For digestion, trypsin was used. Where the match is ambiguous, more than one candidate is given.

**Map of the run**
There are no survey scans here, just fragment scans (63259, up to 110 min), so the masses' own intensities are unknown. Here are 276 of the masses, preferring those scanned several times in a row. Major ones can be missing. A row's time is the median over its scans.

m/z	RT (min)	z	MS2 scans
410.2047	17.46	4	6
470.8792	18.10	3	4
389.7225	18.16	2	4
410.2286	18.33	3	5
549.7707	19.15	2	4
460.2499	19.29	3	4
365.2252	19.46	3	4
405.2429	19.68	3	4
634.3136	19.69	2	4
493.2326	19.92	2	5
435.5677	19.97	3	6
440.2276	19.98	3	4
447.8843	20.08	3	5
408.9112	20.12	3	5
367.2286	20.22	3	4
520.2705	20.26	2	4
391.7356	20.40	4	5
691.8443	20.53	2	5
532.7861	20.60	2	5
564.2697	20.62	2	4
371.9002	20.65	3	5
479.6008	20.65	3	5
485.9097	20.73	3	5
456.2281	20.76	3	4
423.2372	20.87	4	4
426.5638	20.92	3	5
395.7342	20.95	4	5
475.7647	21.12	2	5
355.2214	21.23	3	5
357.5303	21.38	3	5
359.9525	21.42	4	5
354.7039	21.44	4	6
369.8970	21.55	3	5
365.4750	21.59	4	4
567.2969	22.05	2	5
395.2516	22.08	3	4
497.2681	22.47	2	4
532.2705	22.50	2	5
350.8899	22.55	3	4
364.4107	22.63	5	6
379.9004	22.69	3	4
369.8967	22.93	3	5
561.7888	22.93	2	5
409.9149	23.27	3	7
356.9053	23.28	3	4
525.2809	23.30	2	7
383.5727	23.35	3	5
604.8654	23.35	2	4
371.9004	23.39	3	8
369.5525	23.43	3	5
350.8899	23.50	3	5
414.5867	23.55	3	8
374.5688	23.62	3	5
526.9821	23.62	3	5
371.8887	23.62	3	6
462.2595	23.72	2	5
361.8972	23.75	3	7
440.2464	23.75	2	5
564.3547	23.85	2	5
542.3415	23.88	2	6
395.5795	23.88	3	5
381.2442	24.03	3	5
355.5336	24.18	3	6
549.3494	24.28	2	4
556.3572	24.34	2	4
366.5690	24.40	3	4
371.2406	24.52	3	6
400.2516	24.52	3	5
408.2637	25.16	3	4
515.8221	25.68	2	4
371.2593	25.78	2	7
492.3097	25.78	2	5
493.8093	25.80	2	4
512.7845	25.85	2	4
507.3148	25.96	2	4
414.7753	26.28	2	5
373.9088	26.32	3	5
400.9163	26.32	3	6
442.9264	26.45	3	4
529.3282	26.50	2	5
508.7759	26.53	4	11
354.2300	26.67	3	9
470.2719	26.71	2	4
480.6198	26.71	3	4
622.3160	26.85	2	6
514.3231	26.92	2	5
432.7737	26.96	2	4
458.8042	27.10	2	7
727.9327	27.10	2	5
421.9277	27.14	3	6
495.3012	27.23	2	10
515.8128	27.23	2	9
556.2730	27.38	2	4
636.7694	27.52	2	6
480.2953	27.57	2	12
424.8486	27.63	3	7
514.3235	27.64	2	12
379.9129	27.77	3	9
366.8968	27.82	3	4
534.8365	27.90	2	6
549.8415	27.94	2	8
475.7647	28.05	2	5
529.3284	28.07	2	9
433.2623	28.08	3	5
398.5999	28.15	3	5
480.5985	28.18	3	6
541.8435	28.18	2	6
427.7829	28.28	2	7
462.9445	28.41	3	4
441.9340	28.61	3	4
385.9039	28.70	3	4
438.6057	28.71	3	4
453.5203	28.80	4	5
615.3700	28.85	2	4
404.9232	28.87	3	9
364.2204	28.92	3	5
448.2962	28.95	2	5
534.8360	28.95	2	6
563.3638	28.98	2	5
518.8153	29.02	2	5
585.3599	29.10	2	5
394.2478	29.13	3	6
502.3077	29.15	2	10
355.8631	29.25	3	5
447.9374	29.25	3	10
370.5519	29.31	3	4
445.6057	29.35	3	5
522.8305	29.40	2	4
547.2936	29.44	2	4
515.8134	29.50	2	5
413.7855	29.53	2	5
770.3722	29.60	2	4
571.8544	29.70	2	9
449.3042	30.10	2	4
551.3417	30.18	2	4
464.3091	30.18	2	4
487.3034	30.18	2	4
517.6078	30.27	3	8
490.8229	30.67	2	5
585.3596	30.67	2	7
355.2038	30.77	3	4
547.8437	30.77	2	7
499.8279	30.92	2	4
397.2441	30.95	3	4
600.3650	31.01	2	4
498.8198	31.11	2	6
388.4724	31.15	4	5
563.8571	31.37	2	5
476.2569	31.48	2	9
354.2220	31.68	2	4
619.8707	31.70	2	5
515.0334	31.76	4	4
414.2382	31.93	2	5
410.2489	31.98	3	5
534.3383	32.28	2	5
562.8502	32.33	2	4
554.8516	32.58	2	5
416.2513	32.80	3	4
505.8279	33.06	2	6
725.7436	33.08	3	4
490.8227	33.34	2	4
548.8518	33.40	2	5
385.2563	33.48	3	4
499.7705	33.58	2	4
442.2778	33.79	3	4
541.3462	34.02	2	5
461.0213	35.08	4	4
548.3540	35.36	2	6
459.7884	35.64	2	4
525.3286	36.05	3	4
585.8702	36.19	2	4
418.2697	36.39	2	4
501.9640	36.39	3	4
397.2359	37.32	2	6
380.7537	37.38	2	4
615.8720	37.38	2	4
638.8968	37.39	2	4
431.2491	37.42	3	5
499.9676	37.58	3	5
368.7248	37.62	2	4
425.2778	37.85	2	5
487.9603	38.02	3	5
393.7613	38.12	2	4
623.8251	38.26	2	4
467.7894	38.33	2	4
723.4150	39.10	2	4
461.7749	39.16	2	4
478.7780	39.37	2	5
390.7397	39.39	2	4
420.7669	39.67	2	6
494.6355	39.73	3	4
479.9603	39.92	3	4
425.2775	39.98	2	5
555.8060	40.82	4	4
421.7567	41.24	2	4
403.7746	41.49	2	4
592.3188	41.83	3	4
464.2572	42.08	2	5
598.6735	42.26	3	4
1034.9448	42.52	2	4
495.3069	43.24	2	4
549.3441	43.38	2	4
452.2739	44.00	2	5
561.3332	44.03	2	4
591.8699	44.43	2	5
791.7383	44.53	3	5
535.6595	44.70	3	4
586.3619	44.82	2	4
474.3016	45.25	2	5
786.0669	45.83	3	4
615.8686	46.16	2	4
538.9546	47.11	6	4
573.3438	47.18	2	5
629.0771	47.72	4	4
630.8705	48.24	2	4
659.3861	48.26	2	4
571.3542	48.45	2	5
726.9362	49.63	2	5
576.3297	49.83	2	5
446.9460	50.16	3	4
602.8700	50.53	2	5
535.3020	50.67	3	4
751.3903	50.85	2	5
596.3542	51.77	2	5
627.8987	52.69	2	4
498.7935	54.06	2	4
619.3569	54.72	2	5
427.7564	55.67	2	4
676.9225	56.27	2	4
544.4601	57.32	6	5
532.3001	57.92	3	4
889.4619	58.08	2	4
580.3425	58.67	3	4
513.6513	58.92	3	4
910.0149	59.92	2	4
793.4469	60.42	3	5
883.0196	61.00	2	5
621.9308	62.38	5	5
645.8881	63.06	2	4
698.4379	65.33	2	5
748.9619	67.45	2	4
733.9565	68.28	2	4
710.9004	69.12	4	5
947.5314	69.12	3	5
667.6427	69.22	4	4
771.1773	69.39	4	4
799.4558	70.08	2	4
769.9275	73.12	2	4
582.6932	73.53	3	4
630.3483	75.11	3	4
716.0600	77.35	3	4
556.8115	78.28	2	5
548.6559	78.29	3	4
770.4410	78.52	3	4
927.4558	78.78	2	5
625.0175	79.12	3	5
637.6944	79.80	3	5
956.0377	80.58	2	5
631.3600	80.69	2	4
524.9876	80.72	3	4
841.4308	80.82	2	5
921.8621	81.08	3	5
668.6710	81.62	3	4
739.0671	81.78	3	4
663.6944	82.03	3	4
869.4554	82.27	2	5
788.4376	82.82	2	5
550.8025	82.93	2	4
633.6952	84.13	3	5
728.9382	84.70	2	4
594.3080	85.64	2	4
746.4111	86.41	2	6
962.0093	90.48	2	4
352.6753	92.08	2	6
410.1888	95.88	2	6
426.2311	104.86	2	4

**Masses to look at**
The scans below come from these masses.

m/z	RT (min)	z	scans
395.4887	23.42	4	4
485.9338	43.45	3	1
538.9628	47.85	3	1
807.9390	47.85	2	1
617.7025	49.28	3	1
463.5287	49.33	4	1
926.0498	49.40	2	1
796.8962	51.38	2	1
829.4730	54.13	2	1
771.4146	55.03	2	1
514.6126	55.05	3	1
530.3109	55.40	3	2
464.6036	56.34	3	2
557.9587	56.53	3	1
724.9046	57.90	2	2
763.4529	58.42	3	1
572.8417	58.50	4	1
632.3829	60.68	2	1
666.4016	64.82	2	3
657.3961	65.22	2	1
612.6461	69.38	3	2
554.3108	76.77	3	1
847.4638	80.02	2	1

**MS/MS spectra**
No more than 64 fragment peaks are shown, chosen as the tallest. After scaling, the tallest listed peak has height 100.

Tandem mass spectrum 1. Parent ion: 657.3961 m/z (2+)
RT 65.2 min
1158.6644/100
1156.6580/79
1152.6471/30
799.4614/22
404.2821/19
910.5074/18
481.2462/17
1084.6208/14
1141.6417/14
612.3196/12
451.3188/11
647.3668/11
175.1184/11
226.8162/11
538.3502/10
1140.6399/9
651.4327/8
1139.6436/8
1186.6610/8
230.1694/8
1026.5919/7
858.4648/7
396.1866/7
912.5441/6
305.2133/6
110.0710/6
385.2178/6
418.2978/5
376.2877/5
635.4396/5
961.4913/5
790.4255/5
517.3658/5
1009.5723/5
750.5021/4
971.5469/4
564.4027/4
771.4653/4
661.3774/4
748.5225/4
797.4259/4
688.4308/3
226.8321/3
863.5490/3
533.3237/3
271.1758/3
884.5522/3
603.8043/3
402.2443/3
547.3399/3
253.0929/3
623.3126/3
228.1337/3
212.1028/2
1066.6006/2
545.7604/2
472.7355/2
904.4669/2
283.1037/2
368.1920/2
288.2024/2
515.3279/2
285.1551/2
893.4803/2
Fragment ions: 175.12 y1; 271.18 y2-NH3; 283.10 int. D[-18.0106]GQ; 288.20 y2; 305.21 intact tag; 376.29 a1; 385.22 y3-NH3; 396.19 int. ID[-18.0106]GQ; 402.24 y3; 404.28 b1; 515.33 y4; 517.37 b2; 771.47 a5; 797.43 y7; 799.46 b5; 884.55 a6; 893.48 y8-NH3; 910.51 y8; 912.54 b6; 1026.59 b7
Best hit: [+304.2071]-VID[-18.0106]GQINLR (prob. 0.85)

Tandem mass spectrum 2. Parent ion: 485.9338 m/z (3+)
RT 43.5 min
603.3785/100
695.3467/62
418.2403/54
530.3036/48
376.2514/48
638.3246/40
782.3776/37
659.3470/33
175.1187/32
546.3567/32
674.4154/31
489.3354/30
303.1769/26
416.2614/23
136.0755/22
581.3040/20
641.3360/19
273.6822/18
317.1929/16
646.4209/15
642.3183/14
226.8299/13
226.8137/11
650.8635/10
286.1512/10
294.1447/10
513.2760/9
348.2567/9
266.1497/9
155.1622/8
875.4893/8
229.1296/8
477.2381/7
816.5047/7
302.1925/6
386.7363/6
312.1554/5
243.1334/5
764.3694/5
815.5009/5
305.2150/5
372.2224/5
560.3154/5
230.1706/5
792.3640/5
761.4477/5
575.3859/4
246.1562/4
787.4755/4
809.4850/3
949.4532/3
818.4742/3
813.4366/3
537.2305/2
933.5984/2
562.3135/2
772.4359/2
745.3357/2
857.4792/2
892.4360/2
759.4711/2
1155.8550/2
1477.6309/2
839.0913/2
Fragment ions: 136.08 imm Y; 175.12 y1; 229.13 y2-NH3; 246.16 y2; 305.22 intact tag; 317.19 y3; 348.26 a1; 376.25 b1; 418.24 y4; 489.34 b2; 546.36 b3; 575.39 a4; 581.30 y5; 603.38 b4; 638.32 y6; 646.42 a5; 674.42 b5; 695.35 y7; 761.45 b6; 764.37 y8-H2O; 782.38 y8; 818.47 b7; 857.48 b8-H2O; 875.49 b8; 949.45 y11-H2O
Best hit: [+304.2071]-ALGGASGGYTAAR (prob. 0.99)

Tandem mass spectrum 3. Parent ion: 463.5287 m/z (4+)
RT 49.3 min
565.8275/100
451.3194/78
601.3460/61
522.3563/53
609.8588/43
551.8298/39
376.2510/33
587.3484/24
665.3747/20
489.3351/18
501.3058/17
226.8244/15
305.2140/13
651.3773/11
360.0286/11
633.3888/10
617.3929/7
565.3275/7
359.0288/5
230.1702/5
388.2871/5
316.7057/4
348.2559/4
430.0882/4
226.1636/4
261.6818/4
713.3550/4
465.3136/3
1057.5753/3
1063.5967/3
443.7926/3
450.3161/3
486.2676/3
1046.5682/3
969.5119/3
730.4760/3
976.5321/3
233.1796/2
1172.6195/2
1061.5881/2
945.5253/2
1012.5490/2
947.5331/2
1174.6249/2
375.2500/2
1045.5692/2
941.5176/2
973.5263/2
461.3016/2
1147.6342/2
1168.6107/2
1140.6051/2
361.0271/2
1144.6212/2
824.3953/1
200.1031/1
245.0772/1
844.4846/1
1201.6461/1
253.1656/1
Fragment ions: 200.10 int. AQ; 226.16 y1^2; 245.08 int. DE; 253.17 y2-NH3^2; 261.68 y2^2; 305.21 intact tag; 348.26 a1; 376.25 b1; 443.79 b5^2; 451.32 y1; 489.34 b2; 501.31 b6^2; 522.36 y2; 565.83 b7^2; 601.35 b8^2; 617.39 b3; 633.39 y3-NH3; 665.37 b9^2; 730.48 b4
Best hit: [+304.2071]-AIQIRDEAQAK[+304.2071] (prob. 0.99)

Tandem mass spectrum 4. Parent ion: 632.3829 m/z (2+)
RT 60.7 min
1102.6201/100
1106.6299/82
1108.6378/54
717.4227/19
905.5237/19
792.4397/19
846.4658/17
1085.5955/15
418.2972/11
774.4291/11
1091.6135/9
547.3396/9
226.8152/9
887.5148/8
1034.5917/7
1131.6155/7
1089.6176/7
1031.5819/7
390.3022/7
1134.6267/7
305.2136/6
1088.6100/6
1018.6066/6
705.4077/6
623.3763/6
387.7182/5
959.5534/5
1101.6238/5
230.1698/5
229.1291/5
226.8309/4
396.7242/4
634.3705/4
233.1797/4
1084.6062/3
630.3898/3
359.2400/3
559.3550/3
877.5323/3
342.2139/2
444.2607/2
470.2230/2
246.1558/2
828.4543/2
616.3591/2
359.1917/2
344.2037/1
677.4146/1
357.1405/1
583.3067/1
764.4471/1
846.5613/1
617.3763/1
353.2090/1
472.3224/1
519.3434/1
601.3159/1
Fragment ions: 229.13 y2-NH3; 246.16 y2; 305.21 intact tag; 342.21 y3-NH3; 359.19 int. SASL; 359.24 y3; 390.30 a1; 418.30 b1; 472.32 y4; 519.34 a2; 547.34 b2; 559.36 y5; 616.36 b3-H2O; 623.38 precursor-H2O^2; 630.39 y6; 634.37 b3; 677.41 a4; 705.41 b4; 717.42 y7; 764.45 a5; 774.43 b5-H2O; 792.44 b5; 828.45 y8-H2O; 846.47 y8; 877.53 a6; 887.51 b6-H2O; 905.52 b6; 1018.61 b7
Best hit: [+304.2071]-IESASLIAR (prob. 0.99)

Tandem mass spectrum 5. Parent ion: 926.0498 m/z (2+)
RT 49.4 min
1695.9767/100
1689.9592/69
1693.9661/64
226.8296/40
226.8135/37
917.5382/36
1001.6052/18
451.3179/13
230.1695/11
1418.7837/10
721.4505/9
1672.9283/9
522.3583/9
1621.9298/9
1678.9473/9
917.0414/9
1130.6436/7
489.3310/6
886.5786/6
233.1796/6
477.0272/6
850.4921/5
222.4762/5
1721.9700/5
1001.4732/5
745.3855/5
The same neutral mass as scan 3, in a different charge state and at about the same time. Shared peaks include that scan's b2, y1 and y2.
Fragment ions: 451.32 y1; 489.33 b2; 522.36 y2; 721.45 y4; 850.49 y5; 886.58 b5; 917.04 precursor-H2O^2; 917.54 precursor-NH3^2; 1001.61 b6; 1130.64 b7
Best hit: [+304.2071]-AIQIRDEAQAK[+304.2071] (prob. 0.99)

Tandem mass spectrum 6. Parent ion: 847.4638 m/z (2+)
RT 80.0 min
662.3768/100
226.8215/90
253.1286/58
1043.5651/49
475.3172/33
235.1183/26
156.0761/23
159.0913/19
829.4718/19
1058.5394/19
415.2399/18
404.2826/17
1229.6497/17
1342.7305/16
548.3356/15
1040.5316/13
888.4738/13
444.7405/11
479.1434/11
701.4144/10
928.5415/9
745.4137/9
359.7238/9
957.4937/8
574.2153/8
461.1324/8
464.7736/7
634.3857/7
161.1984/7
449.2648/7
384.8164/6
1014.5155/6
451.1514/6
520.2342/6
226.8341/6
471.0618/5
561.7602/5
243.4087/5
Fragment ions: 156.08 y1; 159.09 imm W; 235.12 y2-H2O; 253.13 y2; 404.28 b1; 475.32 b2; 701.41 b4; 829.47 b5; 928.54 b6; 1043.57 b7; 1229.65 b8; 1342.73 b9
Best hit: [+304.2071]-VAPEQVDWIVPH (prob. 0.99)

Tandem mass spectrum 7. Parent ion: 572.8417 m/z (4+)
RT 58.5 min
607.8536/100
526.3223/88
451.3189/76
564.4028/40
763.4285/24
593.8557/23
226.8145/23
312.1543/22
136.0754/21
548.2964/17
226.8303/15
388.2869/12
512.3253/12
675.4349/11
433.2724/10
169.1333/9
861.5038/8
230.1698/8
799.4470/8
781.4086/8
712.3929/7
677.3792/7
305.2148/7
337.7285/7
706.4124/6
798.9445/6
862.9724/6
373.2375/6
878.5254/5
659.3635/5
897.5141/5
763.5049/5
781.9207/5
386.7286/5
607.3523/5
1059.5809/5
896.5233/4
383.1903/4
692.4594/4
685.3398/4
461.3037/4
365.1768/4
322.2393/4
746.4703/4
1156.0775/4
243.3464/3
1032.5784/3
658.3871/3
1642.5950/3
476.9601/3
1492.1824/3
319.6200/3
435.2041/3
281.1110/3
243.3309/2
Fragment ions: 136.08 imm Y; 305.21 intact tag; 312.15 int. PVD; 383.19 int. PVDA; 433.27 b1; 451.32 y1; 526.32 b4^2; 548.30 b2; 564.40 y2; 607.85 b5^2; 675.43 y3-NH3; 692.46 y3; 746.47 y4-NH3; 763.43 b8^2; 763.50 y4; 798.94 b9^2; 799.45 b9^2 iso1; 861.50 y5-NH3; 862.97 b10^2; 878.53 y5
Best hit: [+304.2071]-QDAK[+304.2071]YPVDAQLK[+304.2071] (prob. 0.99)

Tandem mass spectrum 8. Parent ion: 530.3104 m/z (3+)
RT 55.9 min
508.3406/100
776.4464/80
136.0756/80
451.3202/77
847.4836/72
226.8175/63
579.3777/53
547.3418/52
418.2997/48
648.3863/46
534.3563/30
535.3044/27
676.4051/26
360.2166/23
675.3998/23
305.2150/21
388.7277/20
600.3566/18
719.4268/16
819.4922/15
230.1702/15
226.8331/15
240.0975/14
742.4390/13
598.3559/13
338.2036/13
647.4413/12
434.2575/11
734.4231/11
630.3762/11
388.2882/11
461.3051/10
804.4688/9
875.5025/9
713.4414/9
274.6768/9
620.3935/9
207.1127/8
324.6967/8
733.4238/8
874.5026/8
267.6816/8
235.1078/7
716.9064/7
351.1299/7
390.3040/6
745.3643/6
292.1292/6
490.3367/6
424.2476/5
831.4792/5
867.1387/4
Fragment ions: 136.08 imm Y; 207.11 int. AY-CO; 235.11 int. AY; 292.13 int. GAY; 305.22 intact tag; 434.26 b1; 451.32 y1; 508.34 y2; 535.30 b2; 579.38 y3; 620.39 a3; 630.38 b3-H2O; 648.39 b3; 719.43 b4; 742.44 y4; 776.45 b5; 819.49 a6; 847.48 b6
Best hit: [+304.2071]-ETLAGAYAGK[+304.2071] (prob. 0.99)

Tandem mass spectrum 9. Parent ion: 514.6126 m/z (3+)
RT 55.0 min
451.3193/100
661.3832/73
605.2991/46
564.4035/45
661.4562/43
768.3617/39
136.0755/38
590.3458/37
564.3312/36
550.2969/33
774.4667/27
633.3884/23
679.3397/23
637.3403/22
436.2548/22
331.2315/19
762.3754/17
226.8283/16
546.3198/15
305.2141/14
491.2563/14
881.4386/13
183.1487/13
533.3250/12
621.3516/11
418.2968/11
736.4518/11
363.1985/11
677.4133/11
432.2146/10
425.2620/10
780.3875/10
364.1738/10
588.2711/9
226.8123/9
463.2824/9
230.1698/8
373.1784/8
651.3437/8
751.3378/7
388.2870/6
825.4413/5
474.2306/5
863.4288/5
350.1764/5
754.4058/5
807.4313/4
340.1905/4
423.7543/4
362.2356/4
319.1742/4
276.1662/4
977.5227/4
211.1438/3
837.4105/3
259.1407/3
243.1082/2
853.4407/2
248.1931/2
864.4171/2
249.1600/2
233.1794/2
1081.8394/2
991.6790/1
Fragment ions: 136.08 imm Y; 259.14 y2-NH3; 276.17 y2; 305.21 intact tag; 363.20 y3; 418.30 b1; 474.23 y4-NH3; 491.26 y4; 533.33 b2; 588.27 y5-NH3; 590.35 b3; 605.30 y5; 633.39 a4; 661.38 b4; 751.34 y6-NH3; 768.36 y6; 774.47 b5; 863.43 y7-H2O; 864.42 y7-NH3; 881.44 y7
Best hit: [+304.2071]-LDGALYNQSTR (prob. 0.99)
Apparently also in the isolation window: [+304.2071]-GTTLQGDLK[+304.2071]/3 at m/z 514.31, with 451.32 y1; 463.28 b2; 564.33 b3; 564.40 y2; 677.41 b4; 736.45 y4; 977.52 b7

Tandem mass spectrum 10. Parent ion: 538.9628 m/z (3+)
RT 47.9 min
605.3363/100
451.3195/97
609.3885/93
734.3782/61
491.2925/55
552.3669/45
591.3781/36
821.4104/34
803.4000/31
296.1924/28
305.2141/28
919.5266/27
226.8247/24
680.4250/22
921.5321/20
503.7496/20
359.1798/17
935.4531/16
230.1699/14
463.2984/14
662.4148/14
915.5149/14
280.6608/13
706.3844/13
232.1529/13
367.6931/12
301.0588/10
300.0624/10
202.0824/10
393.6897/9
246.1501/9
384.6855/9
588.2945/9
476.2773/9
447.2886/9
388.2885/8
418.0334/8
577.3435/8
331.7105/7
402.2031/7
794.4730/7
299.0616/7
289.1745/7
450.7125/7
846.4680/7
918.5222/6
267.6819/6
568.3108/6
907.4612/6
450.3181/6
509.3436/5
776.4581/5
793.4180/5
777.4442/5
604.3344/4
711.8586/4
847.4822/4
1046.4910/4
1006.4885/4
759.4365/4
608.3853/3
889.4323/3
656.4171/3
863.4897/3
Fragment ions: 202.08 int. SN; 267.68 y2-H2O^2; 296.19 y3-H2O^2; 305.21 intact tag; 331.71 y4-H2O^2; 451.32 y1; 463.30 a1; 491.29 b1; 552.37 y2; 577.34 a2; 591.38 y3-H2O; 605.34 b2; 609.39 y3; 662.41 y4-H2O; 680.43 y4; 706.38 a3; 734.38 b3; 776.46 y5-H2O; 777.44 y5-NH3; 793.42 a4; 794.47 y5; 803.40 b4-H2O; 821.41 b4; 863.49 y6-H2O; 907.46 a5; 935.45 b5; 1006.49 b6; 1046.49 b7-NH3
Best hit: [+304.2071]-WNESNAGTK[+304.2071] (prob. 0.99)

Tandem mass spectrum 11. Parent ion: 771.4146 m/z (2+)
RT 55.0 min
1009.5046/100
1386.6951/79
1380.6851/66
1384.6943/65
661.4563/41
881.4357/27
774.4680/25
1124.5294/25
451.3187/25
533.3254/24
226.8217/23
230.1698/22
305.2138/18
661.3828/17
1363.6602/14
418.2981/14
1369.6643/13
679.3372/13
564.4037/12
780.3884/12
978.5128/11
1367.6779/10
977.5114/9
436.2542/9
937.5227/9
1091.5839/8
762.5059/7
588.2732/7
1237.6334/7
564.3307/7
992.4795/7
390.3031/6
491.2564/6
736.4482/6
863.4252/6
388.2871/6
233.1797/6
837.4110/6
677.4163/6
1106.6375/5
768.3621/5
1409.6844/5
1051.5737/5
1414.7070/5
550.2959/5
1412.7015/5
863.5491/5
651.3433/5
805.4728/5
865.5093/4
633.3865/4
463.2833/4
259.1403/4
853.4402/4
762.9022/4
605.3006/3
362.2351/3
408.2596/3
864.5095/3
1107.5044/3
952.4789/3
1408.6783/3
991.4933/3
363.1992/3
The same neutral mass as scan 9, in a different charge state and at about the same time. Shared peaks include scan 9's b1, b2, b4, b5, y3, y4, y5 and y6.
Fragment ions: 259.14 y2-NH3; 305.21 intact tag; 363.20 y3; 390.30 a1; 418.30 b1; 491.26 y4; 533.33 b2; 588.27 y5-NH3; 605.30 y5; 633.39 a4; 661.38 b4; 762.90 precursor-NH3^2; 768.36 y6; 774.47 b5; 937.52 b6; 952.48 y8; 991.49 y9-H2O; 992.48 y9-NH3; 1009.50 y9; 1051.57 b7; 1107.50 y10-NH3; 1124.53 y10
Best hit: [+304.2071]-LDGALYNQSTR (prob. 0.99)
Apparently also in the isolation window: [+304.2071]-MNETTPLK[+304.2071]/2 at m/z 771.44, with 451.32 y1; 550.30 b2; 564.40 y2; 661.46 y3; 679.34 b3; 762.51 y4; 780.39 b4; 863.55 y5; 881.44 b5; 1106.64 y7

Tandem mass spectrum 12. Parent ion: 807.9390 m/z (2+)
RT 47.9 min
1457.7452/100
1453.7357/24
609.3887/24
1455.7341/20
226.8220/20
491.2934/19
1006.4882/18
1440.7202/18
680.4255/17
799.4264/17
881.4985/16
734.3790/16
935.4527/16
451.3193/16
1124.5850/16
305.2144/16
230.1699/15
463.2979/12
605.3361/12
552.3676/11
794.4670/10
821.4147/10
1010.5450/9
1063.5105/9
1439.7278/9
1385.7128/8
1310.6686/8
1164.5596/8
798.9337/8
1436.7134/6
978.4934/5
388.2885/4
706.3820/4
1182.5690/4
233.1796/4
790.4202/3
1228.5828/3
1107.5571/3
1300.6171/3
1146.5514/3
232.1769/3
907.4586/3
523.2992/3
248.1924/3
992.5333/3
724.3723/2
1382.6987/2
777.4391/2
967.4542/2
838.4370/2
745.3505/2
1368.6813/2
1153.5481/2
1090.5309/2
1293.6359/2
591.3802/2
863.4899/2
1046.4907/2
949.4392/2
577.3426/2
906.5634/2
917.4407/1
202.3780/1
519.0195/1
The same neutral mass as scan 10, in a different charge state and at about the same time. Recurring here: that scan's b4, b5, b6, y1, y2, y3, y4 and y5.
Fragment ions: 305.21 intact tag; 451.32 y1; 463.30 a1; 491.29 b1; 552.37 y2; 577.34 a2; 591.38 y3-H2O; 605.34 b2; 609.39 y3; 680.43 y4; 706.38 a3; 734.38 b3; 777.44 y5-NH3; 794.47 y5; 798.93 precursor-H2O^2; 799.43 precursor-NH3^2; 821.41 b4; 863.49 y6-H2O; 881.50 y6; 907.46 a5; 917.44 b5-H2O; 935.45 b5; 978.49 a6; 992.53 y7-H2O; 1006.49 b6; 1010.55 y7; 1046.49 b7-NH3; 1063.51 b7; 1107.56 y8-NH3; 1124.59 y8; 1146.55 b8-H2O; 1164.56 b8
Best hit: [+304.2071]-WNESNAGTK[+304.2071] (prob. 0.99)

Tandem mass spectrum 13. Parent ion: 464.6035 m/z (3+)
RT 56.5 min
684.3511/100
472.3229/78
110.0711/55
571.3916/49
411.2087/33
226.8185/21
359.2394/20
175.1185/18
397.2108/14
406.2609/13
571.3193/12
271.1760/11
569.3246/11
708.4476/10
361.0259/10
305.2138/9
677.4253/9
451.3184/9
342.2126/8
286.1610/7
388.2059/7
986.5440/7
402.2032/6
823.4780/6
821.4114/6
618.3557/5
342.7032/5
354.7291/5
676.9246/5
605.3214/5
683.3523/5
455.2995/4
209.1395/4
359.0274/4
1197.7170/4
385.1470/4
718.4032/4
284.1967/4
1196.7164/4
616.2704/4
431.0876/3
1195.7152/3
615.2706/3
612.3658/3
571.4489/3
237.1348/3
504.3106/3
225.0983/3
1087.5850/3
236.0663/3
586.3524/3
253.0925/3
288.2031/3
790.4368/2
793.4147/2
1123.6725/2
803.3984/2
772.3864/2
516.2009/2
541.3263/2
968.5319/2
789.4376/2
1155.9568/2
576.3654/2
Fragment ions: 110.07 imm H; 175.12 y1; 209.14 int. HV-CO; 225.10 int. DH-CO; 237.13 int. HV; 253.09 int. DH; 271.18 y2-NH3; 284.20 int. VLA; 288.20 y2; 305.21 intact tag; 342.21 y3-NH3; 354.73 y6^2; 359.24 y3; 402.20 b4-H2O^2; 406.26 b1; 411.21 b4^2; 455.30 y4-NH3; 472.32 y4; 541.33 a2; 569.32 b2; 571.39 y5; 684.35 b3; 708.45 y6; 793.41 a4; 803.40 b4-H2O; 821.41 b4; 823.48 y7; 968.53 y8-H2O; 986.54 y8
Best hit: [+304.2071]-TYDHVLALR (prob. 0.99)

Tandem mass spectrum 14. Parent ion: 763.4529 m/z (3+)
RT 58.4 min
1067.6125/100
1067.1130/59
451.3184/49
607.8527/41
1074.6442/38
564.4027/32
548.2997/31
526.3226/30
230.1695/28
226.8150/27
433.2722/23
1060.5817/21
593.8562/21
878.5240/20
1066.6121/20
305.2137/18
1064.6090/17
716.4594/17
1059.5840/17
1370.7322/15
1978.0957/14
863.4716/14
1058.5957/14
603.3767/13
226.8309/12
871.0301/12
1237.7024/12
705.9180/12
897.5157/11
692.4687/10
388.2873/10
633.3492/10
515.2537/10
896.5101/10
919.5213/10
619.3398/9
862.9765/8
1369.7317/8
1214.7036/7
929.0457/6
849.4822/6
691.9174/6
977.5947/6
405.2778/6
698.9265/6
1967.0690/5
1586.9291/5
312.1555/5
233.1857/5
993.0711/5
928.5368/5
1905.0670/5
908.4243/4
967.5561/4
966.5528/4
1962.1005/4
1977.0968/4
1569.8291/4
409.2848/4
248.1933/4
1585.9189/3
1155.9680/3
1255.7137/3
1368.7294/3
The same neutral mass as scan 7, in a different charge state and at about the same time. Recurring here: scan 7's b2, b4^2, b5^2, b10^2, y1, y2, y3 and y5.
Fragment ions: 305.21 intact tag; 312.16 int. PVD; 405.28 a1; 433.27 b1; 451.32 y1; 526.32 b4^2; 548.30 b2; 564.40 y2; 607.85 b5^2; 619.34 b3; 692.47 y3; 705.92 b7^2; 862.98 b10^2; 863.47 b10^2 iso1; 871.03 y10^2; 878.52 y5; 919.52 b11^2; 928.54 y11^2; 929.05 y11^2 iso1; 977.59 y6; 1074.64 y7; 1214.70 b5; 1237.70 y8
Best hit: [+304.2071]-QDAK[+304.2071]YPVDAQLK[+304.2071] (prob. 0.99)

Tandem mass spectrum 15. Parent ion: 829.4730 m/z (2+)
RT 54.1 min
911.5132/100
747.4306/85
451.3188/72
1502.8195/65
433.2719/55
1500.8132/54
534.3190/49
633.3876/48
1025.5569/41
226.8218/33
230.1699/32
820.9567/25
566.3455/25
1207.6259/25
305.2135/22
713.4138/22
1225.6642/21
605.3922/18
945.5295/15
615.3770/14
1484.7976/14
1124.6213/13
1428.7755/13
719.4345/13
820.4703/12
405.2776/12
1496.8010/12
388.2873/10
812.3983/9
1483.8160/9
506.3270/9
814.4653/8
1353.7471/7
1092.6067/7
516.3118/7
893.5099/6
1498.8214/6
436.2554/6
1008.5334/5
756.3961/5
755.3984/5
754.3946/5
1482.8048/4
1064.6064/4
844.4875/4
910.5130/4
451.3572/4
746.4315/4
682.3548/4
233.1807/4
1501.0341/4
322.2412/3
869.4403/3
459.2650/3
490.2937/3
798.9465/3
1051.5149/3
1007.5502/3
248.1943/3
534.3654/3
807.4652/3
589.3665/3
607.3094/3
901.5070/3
Fragment ions: 305.21 intact tag; 405.28 a1; 433.27 b1; 451.32 y1; 506.33 a2; 516.31 b2-H2O; 534.32 b2; 566.35 y2; 605.39 a3; 615.38 b3-H2O; 633.39 b3; 713.41 y3; 719.43 a4; 747.43 b4; 814.47 y4; 820.47 precursor-H2O^2; 820.96 precursor-NH3^2; 844.49 b5; 893.51 y5-H2O; 911.51 y5; 945.53 b6; 1007.55 y6-H2O; 1008.53 y6-NH3; 1025.56 y6; 1064.61 a7; 1092.61 b7; 1124.62 y7; 1207.63 b8; 1225.66 y8
Best hit: [+304.2071]-QTVNPTFDK[+304.2071] (prob. 0.99)

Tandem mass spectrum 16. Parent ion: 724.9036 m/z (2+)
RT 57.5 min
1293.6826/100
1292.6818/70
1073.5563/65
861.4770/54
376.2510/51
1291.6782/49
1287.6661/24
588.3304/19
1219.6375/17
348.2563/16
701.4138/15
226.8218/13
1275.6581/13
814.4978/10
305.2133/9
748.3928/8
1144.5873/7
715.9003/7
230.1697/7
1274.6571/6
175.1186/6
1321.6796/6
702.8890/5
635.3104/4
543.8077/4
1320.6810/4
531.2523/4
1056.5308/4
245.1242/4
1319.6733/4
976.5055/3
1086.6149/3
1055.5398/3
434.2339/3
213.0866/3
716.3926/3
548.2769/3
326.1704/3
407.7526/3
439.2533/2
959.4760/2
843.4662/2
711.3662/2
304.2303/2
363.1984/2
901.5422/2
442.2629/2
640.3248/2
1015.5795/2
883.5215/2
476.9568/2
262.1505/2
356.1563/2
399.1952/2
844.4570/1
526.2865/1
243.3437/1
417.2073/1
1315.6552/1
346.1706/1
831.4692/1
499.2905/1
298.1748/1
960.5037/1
Fragment ions: 175.12 y1; 213.09 int. PD; 245.12 y2-NH3; 262.15 y2; 305.21 intact tag; 326.17 int. PDI; 346.17 y3-NH3; 348.26 a1; 363.20 y3; 376.25 b1; 417.21 y4-NH3; 434.23 y4; 439.25 int. PDIL; 526.29 int. PDILS; 531.25 y5-NH3; 548.28 y5; 588.33 b3; 635.31 y6; 640.32 int. PDILSN; 701.41 b4; 715.90 precursor-H2O^2; 716.39 precursor-NH3^2; 748.39 y7; 814.50 b5; 843.47 y8-H2O; 844.46 y8-NH3; 861.48 y8; 883.52 b6-H2O; 959.48 y9-NH3; 976.51 y9; 1015.58 b7; 1055.54 y10-H2O; 1056.53 y10-NH3; 1073.56 y10; 1086.61 b8
Best hit: [+304.2071]-APDILSNATSR (prob. 0.99)

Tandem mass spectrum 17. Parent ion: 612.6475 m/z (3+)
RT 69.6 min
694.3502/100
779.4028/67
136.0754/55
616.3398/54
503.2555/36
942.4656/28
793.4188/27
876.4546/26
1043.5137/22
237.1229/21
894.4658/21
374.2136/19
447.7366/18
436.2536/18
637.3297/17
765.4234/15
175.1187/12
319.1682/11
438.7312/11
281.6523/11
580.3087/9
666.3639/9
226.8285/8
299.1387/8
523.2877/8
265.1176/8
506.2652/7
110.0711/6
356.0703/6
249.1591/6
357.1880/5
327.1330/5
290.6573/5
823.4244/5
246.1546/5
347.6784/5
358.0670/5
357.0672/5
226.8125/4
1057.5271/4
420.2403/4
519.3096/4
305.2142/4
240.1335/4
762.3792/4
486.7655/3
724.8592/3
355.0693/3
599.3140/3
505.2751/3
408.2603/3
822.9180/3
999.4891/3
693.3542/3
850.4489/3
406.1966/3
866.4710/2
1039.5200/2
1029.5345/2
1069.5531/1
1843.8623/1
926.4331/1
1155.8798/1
Fragment ions: 136.08 imm Y; 175.12 y1; 237.12 int. TY-CO; 246.15 y2; 265.12 int. TY; 299.14 int. YY-CO; 305.21 intact tag; 327.13 int. YY; 357.19 y3-NH3; 374.21 y3; 406.20 int. YLE; 408.26 a1; 436.25 b1; 503.26 y4; 505.28 b2-H2O; 523.29 b2; 580.31 b3; 599.31 y5-NH3; 616.34 y5; 637.33 b4; 694.35 b5; 762.38 y6-NH3; 765.42 a6; 779.40 y6; 793.42 b6; 866.47 a7; 876.45 b7-H2O; 894.47 b7; 942.47 y7; 1029.53 a8; 1039.52 b8-H2O; 1043.51 y8; 1057.53 b8
Best hit: [+304.2071]-MSGGGVTYYLEQAR (prob. 0.99)

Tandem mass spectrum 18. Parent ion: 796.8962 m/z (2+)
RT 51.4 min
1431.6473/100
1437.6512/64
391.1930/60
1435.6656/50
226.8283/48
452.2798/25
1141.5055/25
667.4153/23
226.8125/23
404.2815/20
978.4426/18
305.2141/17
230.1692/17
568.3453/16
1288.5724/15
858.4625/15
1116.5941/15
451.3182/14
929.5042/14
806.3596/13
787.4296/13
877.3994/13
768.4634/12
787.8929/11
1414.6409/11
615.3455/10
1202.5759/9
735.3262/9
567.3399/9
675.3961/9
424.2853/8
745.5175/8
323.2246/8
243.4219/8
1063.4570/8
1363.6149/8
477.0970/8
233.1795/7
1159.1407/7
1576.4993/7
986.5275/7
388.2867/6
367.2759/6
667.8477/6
Fragment ions: 305.21 intact tag; 391.19 y3; 424.29 a1; 452.28 b1; 615.35 b2; 735.33 y7; 787.43 b4; 787.89 precursor-H2O^2; 806.36 y8; 858.46 b5; 877.40 y9; 929.50 b6; 978.44 y10; 986.53 b7; 1141.51 y11
Best hit: [+304.2071]-FYTAAAGTDSER (prob. 0.99)

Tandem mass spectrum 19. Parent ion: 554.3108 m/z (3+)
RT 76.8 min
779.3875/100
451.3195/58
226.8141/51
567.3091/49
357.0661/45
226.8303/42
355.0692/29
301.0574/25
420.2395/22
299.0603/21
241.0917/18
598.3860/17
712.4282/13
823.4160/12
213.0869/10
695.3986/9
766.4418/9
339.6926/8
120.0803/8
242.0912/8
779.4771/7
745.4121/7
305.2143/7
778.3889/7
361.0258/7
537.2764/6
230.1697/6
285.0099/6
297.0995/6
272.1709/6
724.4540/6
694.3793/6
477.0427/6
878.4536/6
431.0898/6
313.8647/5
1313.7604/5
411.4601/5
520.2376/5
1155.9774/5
Fragment ions: 120.08 imm F; 213.09 int. PD; 305.21 intact tag; 420.24 b1; 451.32 y1; 567.31 b2; 598.39 y2; 695.40 y3-NH3; 712.43 y3; 766.44 y4-NH3; 779.39 b4; 878.45 b5
Best hit: [+304.2071]-DFPDVANFK[+304.2071] (prob. 0.99)

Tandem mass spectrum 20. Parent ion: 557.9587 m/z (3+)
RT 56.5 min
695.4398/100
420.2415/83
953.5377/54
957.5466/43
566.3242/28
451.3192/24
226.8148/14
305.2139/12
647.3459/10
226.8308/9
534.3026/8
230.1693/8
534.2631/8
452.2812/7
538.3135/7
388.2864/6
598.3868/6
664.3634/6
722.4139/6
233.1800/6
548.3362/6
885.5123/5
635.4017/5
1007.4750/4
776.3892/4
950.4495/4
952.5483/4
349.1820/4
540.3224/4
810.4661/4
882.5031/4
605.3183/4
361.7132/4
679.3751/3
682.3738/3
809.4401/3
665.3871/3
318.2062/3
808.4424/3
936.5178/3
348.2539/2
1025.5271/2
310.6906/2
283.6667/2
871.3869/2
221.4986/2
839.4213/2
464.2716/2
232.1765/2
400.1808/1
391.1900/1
Fragment ions: 305.21 intact tag; 349.18 y3; 452.28 b1; 534.26 y5; 566.32 b2; 647.35 y6; 665.39 b3; 722.41 b4; 776.39 y7; 809.44 b5; 950.45 y9; 1007.48 y10; 1025.53 b7
Best hit: [+304.2071]-FNVGSSELNASSR (prob. 0.99)

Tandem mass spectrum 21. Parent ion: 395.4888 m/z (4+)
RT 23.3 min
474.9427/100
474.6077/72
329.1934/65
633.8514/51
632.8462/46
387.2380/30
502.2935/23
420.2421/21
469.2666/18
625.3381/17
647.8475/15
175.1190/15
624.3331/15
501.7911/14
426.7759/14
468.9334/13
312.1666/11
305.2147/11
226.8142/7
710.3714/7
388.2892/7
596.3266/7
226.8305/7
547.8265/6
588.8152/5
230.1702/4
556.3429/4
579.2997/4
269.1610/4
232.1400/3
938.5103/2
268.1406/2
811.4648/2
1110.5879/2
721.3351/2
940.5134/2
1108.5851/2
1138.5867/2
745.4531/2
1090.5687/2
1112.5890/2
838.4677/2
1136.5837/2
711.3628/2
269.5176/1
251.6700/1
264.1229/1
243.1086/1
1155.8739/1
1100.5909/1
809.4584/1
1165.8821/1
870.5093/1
Fragment ions: 175.12 y1; 232.14 y2; 305.21 intact tag; 312.17 y3-NH3; 329.19 y3; 387.24 y7^3; 420.24 b1; 426.78 b2^2; 547.83 b4^2; 596.33 y5-NH3; 710.37 y6-NH3
Best hit: [+304.2071]-DK[+304.2071]NQRPGR (prob. 0.99)

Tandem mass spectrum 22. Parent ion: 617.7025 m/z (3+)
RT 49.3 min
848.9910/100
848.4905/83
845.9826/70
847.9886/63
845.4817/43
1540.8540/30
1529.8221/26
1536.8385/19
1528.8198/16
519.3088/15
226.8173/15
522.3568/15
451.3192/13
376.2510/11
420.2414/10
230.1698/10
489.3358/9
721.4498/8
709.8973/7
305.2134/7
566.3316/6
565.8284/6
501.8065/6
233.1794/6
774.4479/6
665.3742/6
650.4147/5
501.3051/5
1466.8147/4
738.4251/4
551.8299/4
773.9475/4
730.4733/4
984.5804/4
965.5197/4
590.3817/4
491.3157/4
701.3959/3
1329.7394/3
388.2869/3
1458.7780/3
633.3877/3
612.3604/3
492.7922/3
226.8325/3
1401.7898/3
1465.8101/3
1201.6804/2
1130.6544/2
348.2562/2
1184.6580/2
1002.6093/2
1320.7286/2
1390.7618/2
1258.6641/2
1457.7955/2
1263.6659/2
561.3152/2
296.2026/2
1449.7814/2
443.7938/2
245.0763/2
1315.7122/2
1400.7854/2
Same neutral mass as scan 3, in a different charge state and at about the same time. Recurring here: that scan's b2, b4, b5^2, b6^2, b7^2, b9^2, y1 and y2.
Fragment ions: 305.21 intact tag; 348.26 a1; 376.25 b1; 443.79 b5^2; 451.32 y1; 489.34 b2; 492.79 b6-NH3^2; 501.31 b6^2; 501.81 b6^2 iso1; 522.36 y2; 561.32 y7^2; 565.83 b7^2; 566.33 b7^2 iso1; 633.39 y3-NH3; 650.41 y3; 665.37 b9^2; 721.45 y4; 730.47 b4; 738.43 y10^2; 965.52 y6; 984.58 b6-NH3; 1130.65 b7; 1184.66 b8-NH3; 1201.68 b8; 1329.74 b9; 1400.79 b10; 1401.79 b10 iso1
Best hit: [+304.2071]-AIQIRDEAQAK[+304.2071] (prob. 0.99)

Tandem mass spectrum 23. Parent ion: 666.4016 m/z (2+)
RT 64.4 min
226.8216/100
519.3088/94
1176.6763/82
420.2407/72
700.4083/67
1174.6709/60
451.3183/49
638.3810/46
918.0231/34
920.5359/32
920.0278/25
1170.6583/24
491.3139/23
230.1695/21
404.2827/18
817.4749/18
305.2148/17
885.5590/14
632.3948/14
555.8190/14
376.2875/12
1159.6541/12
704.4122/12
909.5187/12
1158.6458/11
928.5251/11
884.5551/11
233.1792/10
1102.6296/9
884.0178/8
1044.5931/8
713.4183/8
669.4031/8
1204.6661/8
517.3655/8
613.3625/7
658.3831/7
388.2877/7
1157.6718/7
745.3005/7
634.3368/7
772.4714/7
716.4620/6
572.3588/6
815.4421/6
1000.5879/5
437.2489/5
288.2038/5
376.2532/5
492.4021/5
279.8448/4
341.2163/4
Against scan 1, this peptide measures about 18.01 Da heavier. Recurring here: that scan's b1, b2 and y2. Shifted by that mass: scan 1's b5 to 817.47, b7 to 1044.59, y7 to 815.44, y8 to 928.53.
Fragment ions: 288.20 y2; 305.21 intact tag; 376.29 a1; 404.28 b1; 517.37 b2; 632.39 b3; 700.41 y6; 815.44 y7; 817.47 b5; 928.53 y8; 1044.59 b7; 1157.67 b8
Best hit: [+304.2071]-VIDGQINLR (prob. 0.99)

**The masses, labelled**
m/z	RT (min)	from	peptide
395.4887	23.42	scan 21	[+304.2071]-DK[+304.2071]NQRPGR
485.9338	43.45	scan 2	[+304.2071]-ALGGASGGYTAAR
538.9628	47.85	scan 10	[+304.2071]-WNESNAGTK[+304.2071]
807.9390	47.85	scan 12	[+304.2071]-WNESNAGTK[+304.2071]
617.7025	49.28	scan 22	[+304.2071]-AIQIRDEAQAK[+304.2071]
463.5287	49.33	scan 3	[+304.2071]-AIQIRDEAQAK[+304.2071]
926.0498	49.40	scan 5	[+304.2071]-AIQIRDEAQAK[+304.2071]
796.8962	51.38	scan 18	[+304.2071]-FYTAAAGTDSER
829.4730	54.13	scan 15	[+304.2071]-QTVNPTFDK[+304.2071]
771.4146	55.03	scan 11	[+304.2071]-LDGALYNQSTR
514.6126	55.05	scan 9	[+304.2071]-LDGALYNQSTR
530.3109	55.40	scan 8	[+304.2071]-ETLAGAYAGK[+304.2071]
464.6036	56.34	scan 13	[+304.2071]-TYDHVLALR
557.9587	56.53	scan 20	[+304.2071]-FNVGSSELNASSR
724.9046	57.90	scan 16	[+304.2071]-APDILSNATSR
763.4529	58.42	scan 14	[+304.2071]-QDAK[+304.2071]YPVDAQLK[+304.2071]
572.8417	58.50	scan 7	[+304.2071]-QDAK[+304.2071]YPVDAQLK[+304.2071]
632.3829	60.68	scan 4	[+304.2071]-IESASLIAR
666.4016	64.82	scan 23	[+304.2071]-VIDGQINLR
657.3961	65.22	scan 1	[+304.2071]-VID[-18.0106]GQINLR
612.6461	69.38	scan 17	[+304.2071]-MSGGGVTYYLEQAR
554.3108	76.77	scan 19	[+304.2071]-DFPDVANFK[+304.2071]
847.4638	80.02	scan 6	[+304.2071]-VAPEQVDWIVPH